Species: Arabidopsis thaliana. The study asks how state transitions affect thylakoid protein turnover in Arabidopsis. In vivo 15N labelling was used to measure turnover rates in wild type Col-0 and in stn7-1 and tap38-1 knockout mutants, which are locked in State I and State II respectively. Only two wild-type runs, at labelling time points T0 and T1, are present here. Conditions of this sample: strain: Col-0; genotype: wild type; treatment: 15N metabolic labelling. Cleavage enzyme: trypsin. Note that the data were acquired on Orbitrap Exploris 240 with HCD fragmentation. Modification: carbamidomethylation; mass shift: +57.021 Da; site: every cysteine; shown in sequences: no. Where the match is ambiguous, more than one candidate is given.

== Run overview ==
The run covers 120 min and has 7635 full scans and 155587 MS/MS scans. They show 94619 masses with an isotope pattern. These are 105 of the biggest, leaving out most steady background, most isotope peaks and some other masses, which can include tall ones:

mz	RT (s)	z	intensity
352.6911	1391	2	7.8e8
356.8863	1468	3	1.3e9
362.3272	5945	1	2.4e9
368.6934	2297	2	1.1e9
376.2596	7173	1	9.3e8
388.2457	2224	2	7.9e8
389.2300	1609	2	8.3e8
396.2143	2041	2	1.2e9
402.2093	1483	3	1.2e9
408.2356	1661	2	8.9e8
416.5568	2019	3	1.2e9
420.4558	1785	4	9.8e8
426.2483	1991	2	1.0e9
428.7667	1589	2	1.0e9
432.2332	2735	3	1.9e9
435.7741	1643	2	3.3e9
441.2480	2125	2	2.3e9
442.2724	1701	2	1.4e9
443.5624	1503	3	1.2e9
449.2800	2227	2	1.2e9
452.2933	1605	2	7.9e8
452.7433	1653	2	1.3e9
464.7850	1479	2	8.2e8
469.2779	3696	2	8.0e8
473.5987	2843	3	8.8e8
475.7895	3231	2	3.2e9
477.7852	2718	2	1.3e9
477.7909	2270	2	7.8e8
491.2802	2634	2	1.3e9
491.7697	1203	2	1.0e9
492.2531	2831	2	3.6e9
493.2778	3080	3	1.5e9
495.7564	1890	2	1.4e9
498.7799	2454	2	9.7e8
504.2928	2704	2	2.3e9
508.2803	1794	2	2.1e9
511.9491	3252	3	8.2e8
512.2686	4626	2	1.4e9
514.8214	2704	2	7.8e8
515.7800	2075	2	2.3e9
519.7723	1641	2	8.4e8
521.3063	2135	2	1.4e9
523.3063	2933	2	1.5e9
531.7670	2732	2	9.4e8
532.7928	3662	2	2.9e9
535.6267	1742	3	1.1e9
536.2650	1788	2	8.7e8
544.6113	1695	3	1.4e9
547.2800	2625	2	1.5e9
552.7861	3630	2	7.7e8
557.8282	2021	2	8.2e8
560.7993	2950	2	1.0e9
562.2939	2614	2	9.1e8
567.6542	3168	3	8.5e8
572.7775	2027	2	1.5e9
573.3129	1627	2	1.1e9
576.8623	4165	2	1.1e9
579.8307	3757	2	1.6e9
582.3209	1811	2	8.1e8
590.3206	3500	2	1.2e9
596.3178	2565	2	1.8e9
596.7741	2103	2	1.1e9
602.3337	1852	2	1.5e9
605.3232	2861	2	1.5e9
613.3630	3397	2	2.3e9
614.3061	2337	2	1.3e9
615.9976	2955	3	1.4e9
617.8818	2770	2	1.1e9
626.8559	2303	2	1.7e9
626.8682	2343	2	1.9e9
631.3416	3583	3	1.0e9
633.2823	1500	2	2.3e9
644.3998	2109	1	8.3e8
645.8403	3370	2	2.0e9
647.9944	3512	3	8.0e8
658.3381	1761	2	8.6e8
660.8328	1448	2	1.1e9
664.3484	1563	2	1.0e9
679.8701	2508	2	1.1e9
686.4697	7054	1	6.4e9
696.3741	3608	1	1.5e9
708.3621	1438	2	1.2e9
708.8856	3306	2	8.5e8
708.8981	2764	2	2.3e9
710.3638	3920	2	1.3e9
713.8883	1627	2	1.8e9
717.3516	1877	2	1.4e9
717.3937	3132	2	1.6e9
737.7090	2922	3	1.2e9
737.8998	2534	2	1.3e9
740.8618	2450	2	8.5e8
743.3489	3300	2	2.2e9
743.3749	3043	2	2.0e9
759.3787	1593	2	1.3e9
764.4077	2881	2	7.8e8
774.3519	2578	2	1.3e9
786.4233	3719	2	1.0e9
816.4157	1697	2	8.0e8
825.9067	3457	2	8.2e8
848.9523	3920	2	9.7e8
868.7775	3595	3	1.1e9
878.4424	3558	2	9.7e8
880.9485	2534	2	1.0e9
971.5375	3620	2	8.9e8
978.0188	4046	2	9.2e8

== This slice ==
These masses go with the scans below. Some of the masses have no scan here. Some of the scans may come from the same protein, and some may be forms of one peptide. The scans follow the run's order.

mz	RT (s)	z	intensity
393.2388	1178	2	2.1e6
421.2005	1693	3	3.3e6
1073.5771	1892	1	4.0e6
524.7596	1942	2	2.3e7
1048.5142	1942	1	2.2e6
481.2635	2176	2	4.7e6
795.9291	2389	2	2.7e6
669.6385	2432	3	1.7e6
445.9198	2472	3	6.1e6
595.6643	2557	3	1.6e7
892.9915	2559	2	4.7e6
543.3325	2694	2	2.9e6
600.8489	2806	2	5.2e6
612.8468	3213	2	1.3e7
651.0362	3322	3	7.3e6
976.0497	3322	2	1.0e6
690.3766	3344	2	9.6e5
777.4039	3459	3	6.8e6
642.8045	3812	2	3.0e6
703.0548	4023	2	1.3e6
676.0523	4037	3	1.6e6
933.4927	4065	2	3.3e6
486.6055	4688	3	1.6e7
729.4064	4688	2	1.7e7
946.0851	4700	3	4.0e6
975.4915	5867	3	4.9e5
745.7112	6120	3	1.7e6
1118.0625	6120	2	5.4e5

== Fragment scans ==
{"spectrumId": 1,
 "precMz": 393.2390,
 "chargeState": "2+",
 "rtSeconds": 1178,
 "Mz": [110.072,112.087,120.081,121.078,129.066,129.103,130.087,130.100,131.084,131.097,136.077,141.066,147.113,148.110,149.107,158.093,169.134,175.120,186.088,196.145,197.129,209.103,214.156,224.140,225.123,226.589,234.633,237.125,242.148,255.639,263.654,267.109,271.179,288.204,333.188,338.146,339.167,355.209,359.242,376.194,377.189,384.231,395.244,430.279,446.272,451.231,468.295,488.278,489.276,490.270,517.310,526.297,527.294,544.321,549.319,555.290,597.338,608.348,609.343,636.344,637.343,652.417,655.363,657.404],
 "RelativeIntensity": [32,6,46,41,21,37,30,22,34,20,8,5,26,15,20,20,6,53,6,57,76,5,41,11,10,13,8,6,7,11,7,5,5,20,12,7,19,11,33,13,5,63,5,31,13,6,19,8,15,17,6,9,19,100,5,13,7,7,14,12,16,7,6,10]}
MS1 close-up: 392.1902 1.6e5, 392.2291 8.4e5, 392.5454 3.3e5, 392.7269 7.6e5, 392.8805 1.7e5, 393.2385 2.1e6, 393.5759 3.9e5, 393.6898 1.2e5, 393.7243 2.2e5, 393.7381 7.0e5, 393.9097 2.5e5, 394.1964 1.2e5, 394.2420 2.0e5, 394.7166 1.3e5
Interpretation: QINAALR [very strong, 99%]
Protein: Protein FLUORESCENT IN BLUE LIGHT, chloroplastic (FLU, Q940U6)
Ions assigned:
  112.087 immonium R-NH3
  158.093 y1-NH3
  175.120 y1
  214.156 a2
  224.140 b2-H2O
  225.123 b2-NH3
  242.148 b2
  271.179 y2-NH3
  288.204 y2
  339.167 b3-NH3
  359.242 y3
  384.231 precursor-H2O(2+)
  430.279 y4
  527.294 y5-NH3
  544.321 y5
  657.404 y6

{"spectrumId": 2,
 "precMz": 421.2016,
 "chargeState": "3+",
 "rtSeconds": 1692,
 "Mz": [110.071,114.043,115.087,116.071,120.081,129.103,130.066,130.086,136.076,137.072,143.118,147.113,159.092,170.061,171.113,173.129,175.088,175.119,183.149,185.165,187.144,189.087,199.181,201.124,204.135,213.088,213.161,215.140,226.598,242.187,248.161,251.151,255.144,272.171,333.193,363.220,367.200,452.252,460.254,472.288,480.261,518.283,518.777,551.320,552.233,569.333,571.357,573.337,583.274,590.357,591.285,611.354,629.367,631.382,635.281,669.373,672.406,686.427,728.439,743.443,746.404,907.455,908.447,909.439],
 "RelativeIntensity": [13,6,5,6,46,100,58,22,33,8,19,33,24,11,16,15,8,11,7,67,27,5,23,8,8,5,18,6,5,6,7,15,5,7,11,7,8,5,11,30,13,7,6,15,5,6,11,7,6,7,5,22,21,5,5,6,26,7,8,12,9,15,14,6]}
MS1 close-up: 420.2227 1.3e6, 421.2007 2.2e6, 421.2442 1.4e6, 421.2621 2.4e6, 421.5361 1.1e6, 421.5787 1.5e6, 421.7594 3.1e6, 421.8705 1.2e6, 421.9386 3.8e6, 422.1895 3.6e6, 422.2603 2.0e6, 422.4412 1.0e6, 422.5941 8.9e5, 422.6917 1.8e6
Interpretation: LHEGDTEFWK [very strong, 99%]
Protein: T6K12.12 protein (T6K12.12, Q9M8Y2)
Ions assigned:
  110.071 immonium H
  120.081 immonium F
  129.103 y1-H2O
  130.086 y1-NH3
  147.113 y1
  159.092 immonium W
  251.151 b2
  333.193 y2
  480.261 y3
  635.281 b6-H2O

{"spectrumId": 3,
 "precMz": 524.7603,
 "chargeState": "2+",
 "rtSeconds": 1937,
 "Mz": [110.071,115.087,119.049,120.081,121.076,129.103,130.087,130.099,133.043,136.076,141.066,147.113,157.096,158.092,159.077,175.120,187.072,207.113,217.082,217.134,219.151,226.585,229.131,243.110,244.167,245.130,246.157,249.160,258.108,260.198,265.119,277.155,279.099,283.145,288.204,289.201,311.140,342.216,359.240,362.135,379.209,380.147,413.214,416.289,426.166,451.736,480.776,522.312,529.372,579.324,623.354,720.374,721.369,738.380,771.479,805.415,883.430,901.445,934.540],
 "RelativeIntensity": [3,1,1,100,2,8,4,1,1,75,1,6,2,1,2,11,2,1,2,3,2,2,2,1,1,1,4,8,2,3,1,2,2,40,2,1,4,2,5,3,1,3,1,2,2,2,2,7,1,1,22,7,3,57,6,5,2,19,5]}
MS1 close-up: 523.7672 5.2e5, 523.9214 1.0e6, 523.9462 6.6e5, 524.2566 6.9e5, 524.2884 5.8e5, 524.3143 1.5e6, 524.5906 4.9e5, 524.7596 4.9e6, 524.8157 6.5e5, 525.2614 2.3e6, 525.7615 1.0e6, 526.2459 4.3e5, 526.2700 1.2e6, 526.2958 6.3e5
Interpretation: FYDTYIAR [very strong, 99%]
Protein: Protein FLUORESCENT IN BLUE LIGHT, chloroplastic (FLU, Q940U6)
Ions assigned:
  120.081 immonium F
  136.076 immonium Y
  158.092 y1-NH3
  175.120 y1
  217.082 internal-DT
  229.131 y2-NH3
  246.157 y2
  265.119 internal-TY
  279.099 internal-YD
  283.145 a2
  311.140 b2
  342.216 y3-NH3
  359.240 y3
  362.135 internal-YDT-H2O
  380.147 internal-YDT
  426.166 b3
  623.354 y5
  720.374 y6-H2O
  738.380 y6
  883.430 y7-H2O
  901.445 y7
Looks chimeric with: IYNQLGVIK (2+), giving y1 147.113, y2 260.198, b2 277.155, y4 416.289, y5 529.372, y7 771.479, y8 934.540

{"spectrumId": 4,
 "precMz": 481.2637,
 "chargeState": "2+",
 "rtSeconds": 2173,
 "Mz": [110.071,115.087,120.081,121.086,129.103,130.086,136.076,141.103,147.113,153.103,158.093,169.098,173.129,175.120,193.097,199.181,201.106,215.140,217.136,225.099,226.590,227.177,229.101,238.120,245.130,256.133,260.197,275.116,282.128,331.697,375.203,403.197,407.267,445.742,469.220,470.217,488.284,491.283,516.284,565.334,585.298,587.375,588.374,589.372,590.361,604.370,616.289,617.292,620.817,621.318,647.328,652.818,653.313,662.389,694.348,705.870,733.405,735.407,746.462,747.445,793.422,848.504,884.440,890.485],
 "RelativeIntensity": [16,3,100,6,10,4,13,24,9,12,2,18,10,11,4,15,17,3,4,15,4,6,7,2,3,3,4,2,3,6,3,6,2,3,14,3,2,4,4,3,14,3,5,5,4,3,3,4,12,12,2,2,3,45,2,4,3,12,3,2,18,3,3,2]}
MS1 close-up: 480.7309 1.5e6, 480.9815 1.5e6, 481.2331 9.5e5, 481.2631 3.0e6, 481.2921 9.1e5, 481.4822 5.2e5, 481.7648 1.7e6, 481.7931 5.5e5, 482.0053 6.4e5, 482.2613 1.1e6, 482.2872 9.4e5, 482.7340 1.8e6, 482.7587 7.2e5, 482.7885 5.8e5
Interpretation: APMPSAFLK [very strong, 99%]
Protein: T6K12.12 protein (T6K12.12, Q9M8Y2)
Ions assigned:
  120.081 immonium F
  121.086 immonium F isotope
  129.103 y1-H2O
  130.086 y1-NH3
  141.103 a2
  147.113 y1
  169.098 b2
  201.106 internal-PM-CO
  229.101 internal-PM
  260.197 y2
  282.128 b3-H2O
  331.697 y6(2+)
  403.197 internal-PSAF
  407.267 y3
  445.742 y8(2+)
  516.284 internal-PSAFL
  565.334 y5
  662.389 y6
  793.422 y7
  890.485 y8

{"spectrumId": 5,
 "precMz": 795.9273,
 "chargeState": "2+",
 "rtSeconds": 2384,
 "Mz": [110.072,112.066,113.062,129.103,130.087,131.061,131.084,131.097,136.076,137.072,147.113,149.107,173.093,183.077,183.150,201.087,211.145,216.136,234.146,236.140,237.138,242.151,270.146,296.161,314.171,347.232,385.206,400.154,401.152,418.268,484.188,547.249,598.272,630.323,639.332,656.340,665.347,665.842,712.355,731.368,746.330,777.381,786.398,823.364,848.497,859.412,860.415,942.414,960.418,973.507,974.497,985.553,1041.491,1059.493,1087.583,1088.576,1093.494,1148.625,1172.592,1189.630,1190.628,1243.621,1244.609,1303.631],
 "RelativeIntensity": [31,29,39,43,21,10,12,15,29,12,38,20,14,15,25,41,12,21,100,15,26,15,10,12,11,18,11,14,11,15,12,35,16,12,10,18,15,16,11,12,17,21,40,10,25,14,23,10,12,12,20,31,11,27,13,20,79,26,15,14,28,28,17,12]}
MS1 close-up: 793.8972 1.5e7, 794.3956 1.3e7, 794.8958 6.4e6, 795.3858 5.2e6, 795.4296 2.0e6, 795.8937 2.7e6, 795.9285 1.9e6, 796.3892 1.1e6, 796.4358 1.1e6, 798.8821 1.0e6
Interpretation: EAIQYHSMVLAISK with an M+1 precursor [very strong, 99%]
Protein: Protein FLUORESCENT IN BLUE LIGHT, chloroplastic (FLU, Q940U6)
Ions assigned:
  110.072 immonium H
  129.103 y1-H2O
  130.087 y1-NH3
  136.076 immonium Y
  147.113 y1
  173.093 a2
  183.077 b2-H2O
  201.087 b2
  216.136 y2-H2O
  234.146 y2
  242.151 internal-IQ
  296.161 b3-H2O
  314.171 b3
  347.232 y3
  418.268 y4
  630.323 y11-NH3(2+)
  848.497 y8
  942.414 b8-H2O
  960.418 b8
  985.553 y9
  1041.491 b9-H2O
  1059.493 b9
  1148.625 y10
  1172.592 b10
  1243.621 b11

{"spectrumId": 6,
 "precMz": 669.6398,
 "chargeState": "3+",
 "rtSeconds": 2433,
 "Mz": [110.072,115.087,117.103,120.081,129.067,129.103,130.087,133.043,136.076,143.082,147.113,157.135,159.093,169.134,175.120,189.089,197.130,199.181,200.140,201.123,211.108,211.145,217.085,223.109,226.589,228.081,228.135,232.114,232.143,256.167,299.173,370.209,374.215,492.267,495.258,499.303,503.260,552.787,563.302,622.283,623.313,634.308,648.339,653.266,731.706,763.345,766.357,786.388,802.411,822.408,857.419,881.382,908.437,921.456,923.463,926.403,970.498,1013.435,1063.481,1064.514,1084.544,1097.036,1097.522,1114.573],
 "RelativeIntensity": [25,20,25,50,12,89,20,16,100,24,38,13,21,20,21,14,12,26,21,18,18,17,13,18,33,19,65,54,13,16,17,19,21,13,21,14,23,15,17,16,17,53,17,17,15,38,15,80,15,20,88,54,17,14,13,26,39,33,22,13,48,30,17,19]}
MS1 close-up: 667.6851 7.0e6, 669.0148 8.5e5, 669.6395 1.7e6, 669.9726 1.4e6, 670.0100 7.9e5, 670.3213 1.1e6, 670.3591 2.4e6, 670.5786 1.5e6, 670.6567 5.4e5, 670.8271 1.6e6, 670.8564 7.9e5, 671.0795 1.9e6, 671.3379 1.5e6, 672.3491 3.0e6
Interpretation: AGDHSNALDISYEMEAAGR [very strong, 99%]
Protein: T6K12.12 protein (T6K12.12, Q9M8Y2)
Ions assigned:
  110.072 immonium H
  129.067 b2
  136.076 immonium Y
  175.120 y1
  232.143 y2
  299.173 internal-NAL
  374.215 y4
  503.260 y5
  634.308 y6
  653.266 b7
  763.345 y7
  766.357 b8
  881.382 b9
  926.403 y8
  1013.435 y9
  1063.481 b11-H2O

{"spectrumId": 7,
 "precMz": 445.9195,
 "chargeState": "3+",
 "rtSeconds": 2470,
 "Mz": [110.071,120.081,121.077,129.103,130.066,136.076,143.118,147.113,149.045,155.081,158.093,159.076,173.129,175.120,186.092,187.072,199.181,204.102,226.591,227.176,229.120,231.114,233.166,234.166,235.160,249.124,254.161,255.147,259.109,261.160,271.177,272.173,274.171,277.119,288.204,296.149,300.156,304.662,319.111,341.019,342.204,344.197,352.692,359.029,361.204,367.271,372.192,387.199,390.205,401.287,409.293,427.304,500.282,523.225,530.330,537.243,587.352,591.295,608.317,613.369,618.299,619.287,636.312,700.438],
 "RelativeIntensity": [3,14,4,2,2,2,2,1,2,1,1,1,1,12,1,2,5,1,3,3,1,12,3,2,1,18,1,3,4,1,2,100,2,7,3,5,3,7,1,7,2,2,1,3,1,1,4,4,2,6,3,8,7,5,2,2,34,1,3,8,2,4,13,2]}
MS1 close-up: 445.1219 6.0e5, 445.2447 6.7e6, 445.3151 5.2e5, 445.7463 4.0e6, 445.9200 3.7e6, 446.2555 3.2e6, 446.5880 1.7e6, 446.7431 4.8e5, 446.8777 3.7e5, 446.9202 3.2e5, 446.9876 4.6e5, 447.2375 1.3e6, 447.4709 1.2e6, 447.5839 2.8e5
Interpretation: VGHDNLIGEIIR [very strong, 99%]
Protein: V-type proton ATPase catalytic subunit A (VHA-A, O23654)
Ions assigned:
  110.071 immonium H
  129.103 a2
  158.093 y1-NH3
  175.120 y1
  271.177 y2-NH3
  288.204 y2
  300.156 internal-IGE
  401.287 y3
  523.225 b5
  530.330 y4
  587.352 y5
  608.317 a6
  618.299 b6-H2O
  619.287 b6-NH3
  636.312 b6
  700.438 y6
Looks chimeric with: EFLLDPR (2+), giving y2 272.173, b2 277.119, y3 387.199, b3 390.205, y4 500.282, y5 613.369

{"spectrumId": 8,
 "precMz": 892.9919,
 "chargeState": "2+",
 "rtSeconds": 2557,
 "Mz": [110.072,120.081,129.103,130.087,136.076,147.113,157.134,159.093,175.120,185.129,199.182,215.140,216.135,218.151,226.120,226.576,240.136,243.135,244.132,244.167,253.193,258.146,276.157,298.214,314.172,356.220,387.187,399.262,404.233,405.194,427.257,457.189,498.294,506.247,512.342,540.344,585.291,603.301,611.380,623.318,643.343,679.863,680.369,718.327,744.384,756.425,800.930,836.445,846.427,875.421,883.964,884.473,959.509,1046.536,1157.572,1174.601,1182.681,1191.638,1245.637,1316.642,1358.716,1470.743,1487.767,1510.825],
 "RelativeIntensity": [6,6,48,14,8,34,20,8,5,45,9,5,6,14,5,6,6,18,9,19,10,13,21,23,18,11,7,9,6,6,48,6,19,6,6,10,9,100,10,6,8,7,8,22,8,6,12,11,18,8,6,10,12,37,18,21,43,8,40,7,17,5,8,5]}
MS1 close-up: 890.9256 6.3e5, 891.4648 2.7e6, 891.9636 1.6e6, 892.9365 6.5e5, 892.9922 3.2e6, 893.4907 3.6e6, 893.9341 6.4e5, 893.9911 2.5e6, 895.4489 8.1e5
Interpretation: IALELAQSLKDPTEEK [very strong, 99%]
Protein: Protein FLUORESCENT IN BLUE LIGHT, chloroplastic (FLU, Q940U6)
Ions assigned:
  129.103 y1-H2O
  130.087 y1-NH3
  147.113 y1
  157.134 a2
  185.129 b2
  215.140 internal-LE-CO
  216.135 internal-KD-CO
  243.135 internal-LE
  244.132 internal-KD
  258.146 y2-H2O
  276.157 y2
  298.214 b3
  314.172 internal-ALE
  356.220 internal-LEL
  387.187 y3-H2O
  399.262 a4
  405.194 y3
  427.257 b4
  506.247 y4
  512.342 a5
  540.344 b5
  585.291 y5-H2O
  603.301 y5
  611.380 b6
  623.318 y11(2+)
  679.863 y12(2+)
  680.369 y12(2+) isotope
  718.327 y6
  744.384 y13(2+)
  800.930 y14(2+)
  836.445 y15(2+)
  846.427 y7
  884.473 precursor-NH3(2+)
  959.509 y8
  1046.536 y9
  1157.572 y10-NH3
  1174.601 y10
  1182.681 b11
  1245.637 y11
  1358.716 y12
  1470.743 y13-NH3
  1487.767 y13

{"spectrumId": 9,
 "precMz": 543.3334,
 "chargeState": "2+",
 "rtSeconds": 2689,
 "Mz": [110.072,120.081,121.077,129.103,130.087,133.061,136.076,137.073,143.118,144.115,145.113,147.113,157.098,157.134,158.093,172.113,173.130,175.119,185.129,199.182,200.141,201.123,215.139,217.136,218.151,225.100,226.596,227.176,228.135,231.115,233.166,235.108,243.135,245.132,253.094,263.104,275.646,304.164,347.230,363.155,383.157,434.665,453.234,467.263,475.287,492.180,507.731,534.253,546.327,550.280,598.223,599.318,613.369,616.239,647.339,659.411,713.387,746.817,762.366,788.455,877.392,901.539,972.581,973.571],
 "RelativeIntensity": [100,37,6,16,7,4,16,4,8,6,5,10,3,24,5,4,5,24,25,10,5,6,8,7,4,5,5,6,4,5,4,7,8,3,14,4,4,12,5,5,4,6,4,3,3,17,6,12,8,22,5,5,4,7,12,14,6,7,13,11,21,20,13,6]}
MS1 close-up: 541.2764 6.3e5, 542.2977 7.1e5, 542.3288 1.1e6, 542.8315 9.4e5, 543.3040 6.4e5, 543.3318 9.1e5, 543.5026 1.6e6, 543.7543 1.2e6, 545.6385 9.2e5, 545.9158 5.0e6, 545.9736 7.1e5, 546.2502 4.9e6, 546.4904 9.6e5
Relative to scan 8, the neutral mass is about 699.32 Da lighter. Shared peaks include scan 8's b2 and y1. Shifted by that mass: scan 8's y10 to 475.287 (y4 here), y11 to 546.327 (y5 here), y12 to 659.411 (y6 here), y13 to 788.455 (y7 here).
Interpretation: IALELAQSLK [very strong, 99%]
Protein: Protein FLUORESCENT IN BLUE LIGHT, chloroplastic (FLU, Q940U6)
Ions assigned:
  129.103 y1-H2O
  130.087 y1-NH3
  147.113 y1
  157.134 a2
  185.129 b2
  347.230 y3
  475.287 y4
  546.327 y5
  659.411 y6
  788.455 y7
  901.539 y8
  972.581 y9

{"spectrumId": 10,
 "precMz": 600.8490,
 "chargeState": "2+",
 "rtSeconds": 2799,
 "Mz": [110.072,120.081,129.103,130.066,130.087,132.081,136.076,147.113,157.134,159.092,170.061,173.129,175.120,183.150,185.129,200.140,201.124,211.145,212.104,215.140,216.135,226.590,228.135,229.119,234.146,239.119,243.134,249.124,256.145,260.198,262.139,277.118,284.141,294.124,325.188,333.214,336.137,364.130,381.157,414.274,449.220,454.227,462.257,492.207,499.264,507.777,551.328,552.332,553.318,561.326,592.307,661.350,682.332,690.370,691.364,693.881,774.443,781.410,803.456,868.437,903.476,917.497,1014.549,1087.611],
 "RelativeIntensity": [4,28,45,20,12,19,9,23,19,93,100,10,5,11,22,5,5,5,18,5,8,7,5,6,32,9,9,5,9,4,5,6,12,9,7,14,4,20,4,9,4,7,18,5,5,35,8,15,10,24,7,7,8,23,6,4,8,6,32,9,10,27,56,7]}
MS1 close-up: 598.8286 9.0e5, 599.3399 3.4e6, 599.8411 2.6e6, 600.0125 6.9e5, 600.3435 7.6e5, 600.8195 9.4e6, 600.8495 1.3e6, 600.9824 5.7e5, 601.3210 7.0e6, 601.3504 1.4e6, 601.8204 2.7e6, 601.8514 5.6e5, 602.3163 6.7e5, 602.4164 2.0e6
Against scan 9, the neutral mass is about 115.03 Da heavier. The peaks in common include that scan's b2. Shifted by that mass: that scan's y1 to 262.139 (y2 here), y3 to 462.257 (y4 here), y5 to 661.350 (y6 here), y6 to 774.443 (y7 here), y7 to 903.476 (y8 here).
Interpretation: IALELAQSLKD [strong, 90%]
Protein: Protein FLUORESCENT IN BLUE LIGHT, chloroplastic (FLU, Q940U6)
Ions assigned:
  157.134 a2
  185.129 b2
  262.139 y2
  462.257 y4
  661.350 y6
  774.443 y7
  903.476 y8
  1087.611 y10

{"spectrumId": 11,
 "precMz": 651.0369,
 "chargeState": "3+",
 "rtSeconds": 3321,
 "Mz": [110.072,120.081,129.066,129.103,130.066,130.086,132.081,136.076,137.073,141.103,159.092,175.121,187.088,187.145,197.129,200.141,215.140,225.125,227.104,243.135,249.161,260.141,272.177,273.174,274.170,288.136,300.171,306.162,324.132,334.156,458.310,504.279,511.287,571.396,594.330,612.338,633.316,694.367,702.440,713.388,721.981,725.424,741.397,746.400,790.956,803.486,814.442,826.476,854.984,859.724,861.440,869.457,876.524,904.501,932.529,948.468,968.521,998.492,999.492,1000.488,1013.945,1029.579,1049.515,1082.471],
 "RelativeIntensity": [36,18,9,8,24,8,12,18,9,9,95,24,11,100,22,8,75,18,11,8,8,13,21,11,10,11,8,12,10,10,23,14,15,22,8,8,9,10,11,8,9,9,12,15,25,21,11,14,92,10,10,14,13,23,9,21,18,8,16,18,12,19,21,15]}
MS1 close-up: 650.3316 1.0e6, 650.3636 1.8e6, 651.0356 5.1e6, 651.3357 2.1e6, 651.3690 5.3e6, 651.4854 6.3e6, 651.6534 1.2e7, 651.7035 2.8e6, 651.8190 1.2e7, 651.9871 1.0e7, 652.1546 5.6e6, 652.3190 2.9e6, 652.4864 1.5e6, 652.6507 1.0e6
Interpretation: ELGAGQRPLPETMIALVR [very strong, 99%]
Protein: T6K12.12 protein (T6K12.12, Q9M8Y2)
Ions assigned:
  175.121 y1
  215.140 a2
  225.125 b2-H2O
  243.135 b2
  458.310 y4
  571.396 y5
  694.367 b7-H2O
  702.440 y6
  790.956 y14(2+)
  803.486 y7
  826.476 y15(2+)
  854.984 y16(2+)
  904.501 b9-H2O
  932.529 y8
  1029.579 y9

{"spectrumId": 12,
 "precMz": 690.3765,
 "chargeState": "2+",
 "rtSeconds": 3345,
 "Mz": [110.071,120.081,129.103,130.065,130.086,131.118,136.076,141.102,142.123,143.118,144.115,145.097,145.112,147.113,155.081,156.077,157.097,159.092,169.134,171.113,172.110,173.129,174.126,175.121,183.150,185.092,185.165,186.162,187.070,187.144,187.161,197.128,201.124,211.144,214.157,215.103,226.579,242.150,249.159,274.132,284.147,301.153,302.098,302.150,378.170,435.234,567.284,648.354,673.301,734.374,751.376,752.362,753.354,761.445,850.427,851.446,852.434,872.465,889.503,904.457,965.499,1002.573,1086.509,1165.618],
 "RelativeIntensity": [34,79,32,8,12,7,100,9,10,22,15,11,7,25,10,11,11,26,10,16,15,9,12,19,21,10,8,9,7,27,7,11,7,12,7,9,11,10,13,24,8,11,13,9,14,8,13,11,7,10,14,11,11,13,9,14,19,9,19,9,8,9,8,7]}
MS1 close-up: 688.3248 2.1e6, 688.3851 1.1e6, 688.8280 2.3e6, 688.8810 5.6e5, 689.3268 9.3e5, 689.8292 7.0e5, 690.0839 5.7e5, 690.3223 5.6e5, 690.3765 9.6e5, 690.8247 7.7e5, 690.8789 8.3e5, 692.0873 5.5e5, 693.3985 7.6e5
Interpretation: VDYLQIDVSSIK [very strong, 99%]
Protein: NAD(P)-binding Rossmann-fold superfamily protein (At2g37540, A0A178VUD5)
Ions assigned:
  129.103 y1-H2O
  130.086 y1-NH3
  136.076 immonium Y
  147.113 y1
  215.103 b2
  378.170 b3
  648.354 y6
  761.445 y7
  872.465 y8-NH3
  889.503 y8
  1002.573 y9

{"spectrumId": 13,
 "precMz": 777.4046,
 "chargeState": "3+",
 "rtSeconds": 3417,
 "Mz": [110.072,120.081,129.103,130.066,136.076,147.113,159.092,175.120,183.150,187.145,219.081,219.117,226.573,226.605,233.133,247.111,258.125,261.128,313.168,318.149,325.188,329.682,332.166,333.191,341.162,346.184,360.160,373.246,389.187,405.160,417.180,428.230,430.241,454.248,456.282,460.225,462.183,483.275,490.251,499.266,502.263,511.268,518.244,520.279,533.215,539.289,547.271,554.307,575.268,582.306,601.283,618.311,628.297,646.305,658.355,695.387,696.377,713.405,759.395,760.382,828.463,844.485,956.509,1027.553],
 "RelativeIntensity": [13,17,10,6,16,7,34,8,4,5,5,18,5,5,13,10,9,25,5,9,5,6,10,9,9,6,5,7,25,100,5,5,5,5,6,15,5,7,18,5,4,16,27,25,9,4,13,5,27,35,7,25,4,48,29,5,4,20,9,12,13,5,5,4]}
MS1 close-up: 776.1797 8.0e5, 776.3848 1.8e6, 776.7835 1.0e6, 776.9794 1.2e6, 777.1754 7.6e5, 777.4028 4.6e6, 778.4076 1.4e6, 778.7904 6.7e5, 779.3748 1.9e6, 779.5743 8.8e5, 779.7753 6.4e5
Interpretation: M(ox)VVSELKEELEAQGLPIDGTR [strong, 90%]
Protein: T6K12.12 protein (T6K12.12, Q9M8Y2)
Ions assigned:
  175.120 y1
  219.117 a2
  247.111 b2
  329.682 y6(2+)
  333.191 y3
  346.184 b3
  658.355 y6
  828.463 y8
  1027.553 y10

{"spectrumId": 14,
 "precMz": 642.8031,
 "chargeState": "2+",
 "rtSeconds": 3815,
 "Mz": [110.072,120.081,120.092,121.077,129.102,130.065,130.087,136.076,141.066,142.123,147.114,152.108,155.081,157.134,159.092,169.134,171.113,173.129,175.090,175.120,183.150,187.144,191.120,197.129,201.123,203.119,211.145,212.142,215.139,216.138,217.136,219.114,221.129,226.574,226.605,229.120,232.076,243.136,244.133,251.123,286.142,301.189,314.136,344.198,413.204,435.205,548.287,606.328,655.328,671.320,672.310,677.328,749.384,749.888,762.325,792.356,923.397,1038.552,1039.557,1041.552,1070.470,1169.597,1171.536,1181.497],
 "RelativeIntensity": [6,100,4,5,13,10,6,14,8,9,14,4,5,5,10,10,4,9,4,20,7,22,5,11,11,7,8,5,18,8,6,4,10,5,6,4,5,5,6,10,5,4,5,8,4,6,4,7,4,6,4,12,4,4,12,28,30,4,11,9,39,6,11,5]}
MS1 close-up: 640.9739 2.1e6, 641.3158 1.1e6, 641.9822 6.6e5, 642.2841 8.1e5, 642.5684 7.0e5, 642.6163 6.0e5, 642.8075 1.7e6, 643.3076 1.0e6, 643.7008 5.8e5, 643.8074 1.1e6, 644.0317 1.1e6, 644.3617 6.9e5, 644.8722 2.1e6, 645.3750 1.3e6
Interpretation: LTFMDELMER [very strong, 99%]
Protein: T6K12.12 protein (T6K12.12, Q9M8Y2)
Ions assigned:
  120.081 immonium F
  175.120 y1
  187.144 a2
  197.129 b2-H2O
  215.139 b2
  243.136 internal-EL
  344.198 b3-H2O
  435.205 y3
  548.287 y4
  677.328 y5
  792.356 y6
  923.397 y7
  1070.470 y8

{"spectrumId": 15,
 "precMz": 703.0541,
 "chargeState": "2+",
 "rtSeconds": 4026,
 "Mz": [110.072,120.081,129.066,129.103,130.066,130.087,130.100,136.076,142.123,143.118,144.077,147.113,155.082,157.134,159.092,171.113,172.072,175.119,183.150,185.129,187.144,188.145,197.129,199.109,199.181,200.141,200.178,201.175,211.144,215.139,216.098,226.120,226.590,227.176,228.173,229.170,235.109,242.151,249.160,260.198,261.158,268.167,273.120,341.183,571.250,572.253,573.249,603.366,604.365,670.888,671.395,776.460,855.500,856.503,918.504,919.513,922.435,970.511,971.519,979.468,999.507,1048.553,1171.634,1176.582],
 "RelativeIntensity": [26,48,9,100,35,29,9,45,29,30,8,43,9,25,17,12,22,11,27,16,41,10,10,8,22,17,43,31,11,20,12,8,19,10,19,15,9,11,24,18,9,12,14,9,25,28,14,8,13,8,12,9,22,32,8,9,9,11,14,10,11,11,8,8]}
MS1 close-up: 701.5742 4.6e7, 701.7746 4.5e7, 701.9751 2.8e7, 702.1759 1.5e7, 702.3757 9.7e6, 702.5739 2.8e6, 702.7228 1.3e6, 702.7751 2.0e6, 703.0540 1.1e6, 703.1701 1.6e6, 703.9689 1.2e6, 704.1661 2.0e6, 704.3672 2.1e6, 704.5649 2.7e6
Interpretation: no reliable match

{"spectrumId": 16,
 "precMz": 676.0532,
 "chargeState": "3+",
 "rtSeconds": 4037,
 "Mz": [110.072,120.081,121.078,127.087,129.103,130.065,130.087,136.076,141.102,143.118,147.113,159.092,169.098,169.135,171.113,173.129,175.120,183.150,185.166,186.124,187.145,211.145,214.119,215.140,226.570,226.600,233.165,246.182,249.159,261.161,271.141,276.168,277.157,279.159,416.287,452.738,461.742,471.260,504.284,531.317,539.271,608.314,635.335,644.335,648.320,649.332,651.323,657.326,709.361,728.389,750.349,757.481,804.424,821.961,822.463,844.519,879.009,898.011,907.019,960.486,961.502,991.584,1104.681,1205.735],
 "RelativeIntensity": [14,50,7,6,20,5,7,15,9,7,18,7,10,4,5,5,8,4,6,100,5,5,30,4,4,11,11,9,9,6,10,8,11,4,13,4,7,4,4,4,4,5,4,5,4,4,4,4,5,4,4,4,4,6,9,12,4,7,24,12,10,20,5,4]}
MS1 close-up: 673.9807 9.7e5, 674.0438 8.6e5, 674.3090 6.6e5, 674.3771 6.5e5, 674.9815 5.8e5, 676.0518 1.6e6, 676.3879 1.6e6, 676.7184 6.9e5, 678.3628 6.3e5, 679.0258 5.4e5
Interpretation: NVGIGKDHTIFSLIDGLVK [very strong, 99%]
Protein: Large ribosomal subunit protein bL27c (RPL27, Q9FLN4)
Ions assigned:
  110.072 immonium H
  120.081 immonium F
  129.103 y1-H2O
  130.087 y1-NH3
  143.118 internal-GI-CO
  147.113 y1
  171.113 internal-GI
  186.124 a2
  187.145 internal-TI-CO
  214.119 b2
  215.140 internal-TI
  233.165 internal-IF-CO
  246.182 y2
  261.161 internal-IF
  271.141 b3
  276.168 b6-H2O(2+)
  416.287 y4
  452.738 b9-H2O(2+)
  461.742 b9(2+)
  531.317 y5
  635.335 b12(2+)
  757.481 y7
  821.961 y15(2+)
  822.463 y15(2+) isotope
  844.519 y8
  898.011 y17-H2O(2+)
  907.019 y17(2+)
  991.584 y9
  1104.681 y10

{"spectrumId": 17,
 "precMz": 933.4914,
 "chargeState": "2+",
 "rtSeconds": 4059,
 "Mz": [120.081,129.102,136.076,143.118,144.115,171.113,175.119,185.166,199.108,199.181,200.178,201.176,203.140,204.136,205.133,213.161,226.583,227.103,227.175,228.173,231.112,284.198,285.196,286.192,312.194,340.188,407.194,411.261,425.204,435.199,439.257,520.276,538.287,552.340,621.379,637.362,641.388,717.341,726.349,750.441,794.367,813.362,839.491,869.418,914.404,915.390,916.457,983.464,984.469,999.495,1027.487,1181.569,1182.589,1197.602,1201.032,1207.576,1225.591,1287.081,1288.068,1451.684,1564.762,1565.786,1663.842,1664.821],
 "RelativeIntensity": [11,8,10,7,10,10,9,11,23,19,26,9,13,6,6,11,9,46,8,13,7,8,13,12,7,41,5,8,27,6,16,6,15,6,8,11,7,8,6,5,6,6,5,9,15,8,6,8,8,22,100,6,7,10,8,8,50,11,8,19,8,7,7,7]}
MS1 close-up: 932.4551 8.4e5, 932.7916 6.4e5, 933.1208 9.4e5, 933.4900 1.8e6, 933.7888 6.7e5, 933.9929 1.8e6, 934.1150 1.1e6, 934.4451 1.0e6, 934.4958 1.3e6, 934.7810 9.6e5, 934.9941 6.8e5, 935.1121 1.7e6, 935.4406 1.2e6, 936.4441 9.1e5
Interpretation: RENYSYTLPTPELVLA [strong, 90%]
Protein: Large ribosomal subunit protein bL27c (RPL27, Q9FLN4)
Ions assigned:
  136.076 immonium Y
  203.140 y2
  284.198 y3-H2O
  312.194 internal-TLP
  340.188 internal-PEL
  425.204 internal-PTPE
  439.257 internal-PELV
  538.287 internal-PTPEL
  552.340 internal-PELVL
  637.362 internal-PTPELV
  641.388 y6
  717.341 b12-H2O(2+)
  726.349 b12(2+)
  813.362 b6
  839.491 y8
  914.404 b7
  999.495 a8
  1027.487 b8
  1197.602 a10
  1207.576 b10-H2O
  1225.591 b10
  1451.684 b12
  1564.762 b13
  1663.842 b14

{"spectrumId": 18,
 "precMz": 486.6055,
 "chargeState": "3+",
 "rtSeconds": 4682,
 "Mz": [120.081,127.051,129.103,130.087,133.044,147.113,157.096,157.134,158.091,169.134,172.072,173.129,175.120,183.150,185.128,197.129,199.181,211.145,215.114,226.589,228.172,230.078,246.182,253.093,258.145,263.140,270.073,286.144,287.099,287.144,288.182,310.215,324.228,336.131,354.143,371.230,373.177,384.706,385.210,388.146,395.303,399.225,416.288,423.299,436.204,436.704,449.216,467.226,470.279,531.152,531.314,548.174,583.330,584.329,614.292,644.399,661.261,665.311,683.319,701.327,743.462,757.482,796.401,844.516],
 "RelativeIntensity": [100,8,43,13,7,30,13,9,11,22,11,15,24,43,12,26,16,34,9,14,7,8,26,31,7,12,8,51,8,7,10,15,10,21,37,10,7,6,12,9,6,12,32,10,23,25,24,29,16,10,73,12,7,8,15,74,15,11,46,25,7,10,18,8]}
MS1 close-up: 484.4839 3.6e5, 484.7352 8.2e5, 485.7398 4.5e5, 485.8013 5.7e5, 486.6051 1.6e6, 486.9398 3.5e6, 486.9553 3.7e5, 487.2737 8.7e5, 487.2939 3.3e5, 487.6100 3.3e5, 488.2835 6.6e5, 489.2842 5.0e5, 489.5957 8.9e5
Against scan 16, this peptide measures about 568.34 Da lighter. Shared peaks include that scan's y1, y2, y4, y5, y7 and y8.
Interpretation: DHTIFSLIDGLVK [very strong, 99%]
Protein: Large ribosomal subunit protein bL27c (RPL27, Q9FLN4)
Ions assigned:
  120.081 immonium F
  127.051 b2(2+)
  129.103 y1-H2O
  130.087 y1-NH3
  147.113 y1
  228.172 y2-H2O
  246.182 y2
  253.093 b2
  336.131 b3-H2O
  354.143 b3
  385.210 internal-DGLV
  399.225 internal-LIDG
  416.288 y4
  449.216 b4-H2O
  467.226 b4
  531.314 y5
  614.292 b5
  644.399 y6
  683.319 b6-H2O
  701.327 b6
  757.482 y7
  796.401 b7-H2O
  844.516 y8

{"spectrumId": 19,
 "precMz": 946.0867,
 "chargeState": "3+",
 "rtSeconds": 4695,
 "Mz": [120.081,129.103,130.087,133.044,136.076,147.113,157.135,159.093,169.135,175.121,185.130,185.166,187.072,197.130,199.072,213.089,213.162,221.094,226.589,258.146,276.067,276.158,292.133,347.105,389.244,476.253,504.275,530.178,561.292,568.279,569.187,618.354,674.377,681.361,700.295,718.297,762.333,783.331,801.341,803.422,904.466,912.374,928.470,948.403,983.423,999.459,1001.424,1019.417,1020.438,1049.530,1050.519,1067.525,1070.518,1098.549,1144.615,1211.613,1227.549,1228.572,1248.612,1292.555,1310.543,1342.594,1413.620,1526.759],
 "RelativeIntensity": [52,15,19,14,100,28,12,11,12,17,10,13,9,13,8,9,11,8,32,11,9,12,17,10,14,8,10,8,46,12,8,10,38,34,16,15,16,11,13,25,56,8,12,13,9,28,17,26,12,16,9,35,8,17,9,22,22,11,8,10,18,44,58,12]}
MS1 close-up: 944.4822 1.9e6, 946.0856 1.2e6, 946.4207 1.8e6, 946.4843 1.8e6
Interpretation: ESEDSGITEAYGAIADCYTELGDLEK [very strong, 99%]
Protein: Protein FLUORESCENT IN BLUE LIGHT, chloroplastic (FLU, Q940U6)
Ions assigned:
  129.103 y1-H2O
  130.087 y1-NH3
  133.044 immonium C(cam)
  136.076 immonium Y
  147.113 y1
  157.135 internal-AI-CO
  185.130 internal-AI
  187.072 internal-AD
  199.072 b2-H2O
  221.094 internal-YG
  258.146 y2-H2O
  276.067 internal-DC
  276.158 y2
  292.133 internal-AYG
  347.105 internal-ADC
  389.244 y3
  504.275 y4
  530.178 b5-H2O
  561.292 y5
  674.377 y6
  700.295 b7-H2O
  718.297 b7
  801.341 b8-H2O
  803.422 y7
  904.466 y8
  948.403 b9
  1001.424 b10-H2O
  1019.417 b10
  1049.530 y9-H2O
  1050.519 y9-NH3
  1067.525 y9
  1227.549 y10
  1292.555 b13-H2O
  1310.543 b13
  1342.594 y11
  1413.620 y12

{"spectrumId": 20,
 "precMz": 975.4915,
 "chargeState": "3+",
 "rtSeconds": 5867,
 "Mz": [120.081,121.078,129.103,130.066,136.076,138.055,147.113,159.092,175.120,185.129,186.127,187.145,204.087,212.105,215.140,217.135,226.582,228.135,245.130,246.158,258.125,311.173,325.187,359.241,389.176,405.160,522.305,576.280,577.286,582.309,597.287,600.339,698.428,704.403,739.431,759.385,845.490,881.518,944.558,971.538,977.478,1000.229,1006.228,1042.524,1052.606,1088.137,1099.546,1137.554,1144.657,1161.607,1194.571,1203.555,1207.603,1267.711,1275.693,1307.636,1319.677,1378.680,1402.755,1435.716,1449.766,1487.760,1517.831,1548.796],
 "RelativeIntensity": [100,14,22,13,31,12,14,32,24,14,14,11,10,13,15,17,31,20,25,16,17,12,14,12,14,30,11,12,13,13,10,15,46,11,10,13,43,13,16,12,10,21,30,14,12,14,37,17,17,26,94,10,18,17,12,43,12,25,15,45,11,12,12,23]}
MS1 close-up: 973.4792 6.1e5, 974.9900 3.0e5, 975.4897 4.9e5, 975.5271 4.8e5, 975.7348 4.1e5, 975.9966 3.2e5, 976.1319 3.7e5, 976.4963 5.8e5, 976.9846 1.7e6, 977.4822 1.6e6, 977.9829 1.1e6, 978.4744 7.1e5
Interpretation: TLVSSWIEPLQEEAELGYEIDYLAR [strong, 90%]
Protein: T6K12.12 protein (T6K12.12, Q9M8Y2)
Ions assigned:
  136.076 immonium Y
  159.092 immonium W
  175.120 y1
  187.145 a2
  215.140 b2
  246.158 y2
  359.241 y3
  522.305 y4
  1042.524 y8
  1099.546 y9

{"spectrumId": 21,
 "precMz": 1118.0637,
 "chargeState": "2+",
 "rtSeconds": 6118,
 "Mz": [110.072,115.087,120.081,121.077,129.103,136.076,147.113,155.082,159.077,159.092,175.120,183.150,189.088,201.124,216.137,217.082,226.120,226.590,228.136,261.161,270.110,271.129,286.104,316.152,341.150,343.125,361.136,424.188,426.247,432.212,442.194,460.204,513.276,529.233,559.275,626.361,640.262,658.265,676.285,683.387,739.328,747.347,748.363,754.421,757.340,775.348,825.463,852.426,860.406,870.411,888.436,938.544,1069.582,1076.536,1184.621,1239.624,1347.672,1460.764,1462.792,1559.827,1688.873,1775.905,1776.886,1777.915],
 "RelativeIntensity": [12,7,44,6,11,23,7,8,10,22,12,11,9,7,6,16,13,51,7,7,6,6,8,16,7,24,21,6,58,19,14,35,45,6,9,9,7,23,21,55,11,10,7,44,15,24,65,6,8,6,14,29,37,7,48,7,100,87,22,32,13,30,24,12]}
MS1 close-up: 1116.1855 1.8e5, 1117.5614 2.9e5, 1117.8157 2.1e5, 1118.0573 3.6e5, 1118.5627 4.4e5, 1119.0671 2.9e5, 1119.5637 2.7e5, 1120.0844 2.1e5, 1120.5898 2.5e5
Interpretation: DTSGVSEVIYDMIAAGLSPGPR [very strong, 99%]
Protein: T6K12.12 protein (T6K12.12, Q9M8Y2)
Ions assigned:
  136.076 immonium Y
  155.082 internal-PG
  175.120 y1
  189.088 a2
  201.124 internal-LS
  217.082 b2
  286.104 b3-H2O
  316.152 internal-VSE
  343.125 b4-H2O
  361.136 b4
  426.247 y4
  432.212 a5
  442.194 b5-H2O
  460.204 b5
  513.276 y5
  529.233 b6-H2O
  626.361 y6
  658.265 b7-H2O
  676.285 b7
  683.387 y7
  754.421 y8
  757.340 b8-H2O
  775.348 b8
  825.463 y9
  870.411 b9-H2O
  888.436 b9
  938.544 y10
  1069.582 y11
  1184.621 y12
  1347.672 y13
  1460.764 y14
  1559.827 y15
  1688.873 y16
  1775.905 y17

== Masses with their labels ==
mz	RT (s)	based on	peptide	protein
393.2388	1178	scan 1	QINAALR	FLU
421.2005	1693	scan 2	LHEGDTEFWK	T6K12.12
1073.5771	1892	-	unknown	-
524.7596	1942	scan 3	FYDTYIAR	FLU
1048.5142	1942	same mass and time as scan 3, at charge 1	FYDTYIAR	FLU
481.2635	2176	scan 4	APMPSAFLK	T6K12.12
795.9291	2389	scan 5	EAIQYHSMVLAISK with an M+1 precursor	FLU
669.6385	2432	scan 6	AGDHSNALDISYEMEAAGR	T6K12.12
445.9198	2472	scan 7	VGHDNLIGEIIR	VHA-A
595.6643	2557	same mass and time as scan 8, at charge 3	IALELAQSLKDPTEEK	FLU
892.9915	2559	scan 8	IALELAQSLKDPTEEK	FLU
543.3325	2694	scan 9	IALELAQSLK	FLU
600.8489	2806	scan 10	IALELAQSLKD	FLU
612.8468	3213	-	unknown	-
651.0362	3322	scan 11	ELGAGQRPLPETMIALVR	T6K12.12
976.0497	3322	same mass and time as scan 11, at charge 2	ELGAGQRPLPETMIALVR	T6K12.12
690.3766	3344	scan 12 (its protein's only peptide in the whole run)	VDYLQIDVSSIK	NAD(P)-binding Rossmann-fold superfamily protein (A0A178VUD5) (rests on one peptide)
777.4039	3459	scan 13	M(ox)VVSELKEELEAQGLPIDGTR	T6K12.12
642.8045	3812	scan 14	LTFMDELMER	T6K12.12
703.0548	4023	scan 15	unknown	-
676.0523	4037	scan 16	NVGIGKDHTIFSLIDGLVK	RPL27
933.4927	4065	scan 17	RENYSYTLPTPELVLA	RPL27
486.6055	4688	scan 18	DHTIFSLIDGLVK	RPL27
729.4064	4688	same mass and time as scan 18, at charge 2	DHTIFSLIDGLVK	RPL27
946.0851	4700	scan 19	ESEDSGITEAYGAIADCYTELGDLEK	FLU
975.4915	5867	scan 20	TLVSSWIEPLQEEAELGYEIDYLAR	T6K12.12
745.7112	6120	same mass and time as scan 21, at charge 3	DTSGVSEVIYDMIAAGLSPGPR	T6K12.12
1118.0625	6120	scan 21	DTSGVSEVIYDMIAAGLSPGPR	T6K12.12

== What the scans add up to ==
- Scans 1, 3, 5, 8, 9, 10 and 19: 7 peptides of Protein FLUORESCENT IN BLUE LIGHT, chloroplastic (FLU, Q940U6). These scans cover residues 162-168, 228-243, 261-274, 276-301 and 305-312 of its 316 residues.
- Scans 2, 4, 6, 11, 13, 14, 20 and 21: 8 peptides of T6K12.12 protein (T6K12.12, Q9M8Y2). These scans cover residues 74-83, 88-109, 134-151, 225-243, 414-438, 540-560, 606-615 and 827-835 of its 913 residues.
- Scans 16, 17 and 18: 3 peptides of Large ribosomal subunit protein bL27c (RPL27, Q9FLN4). These scans cover residues 107-125 and 170-185 of its 198 residues.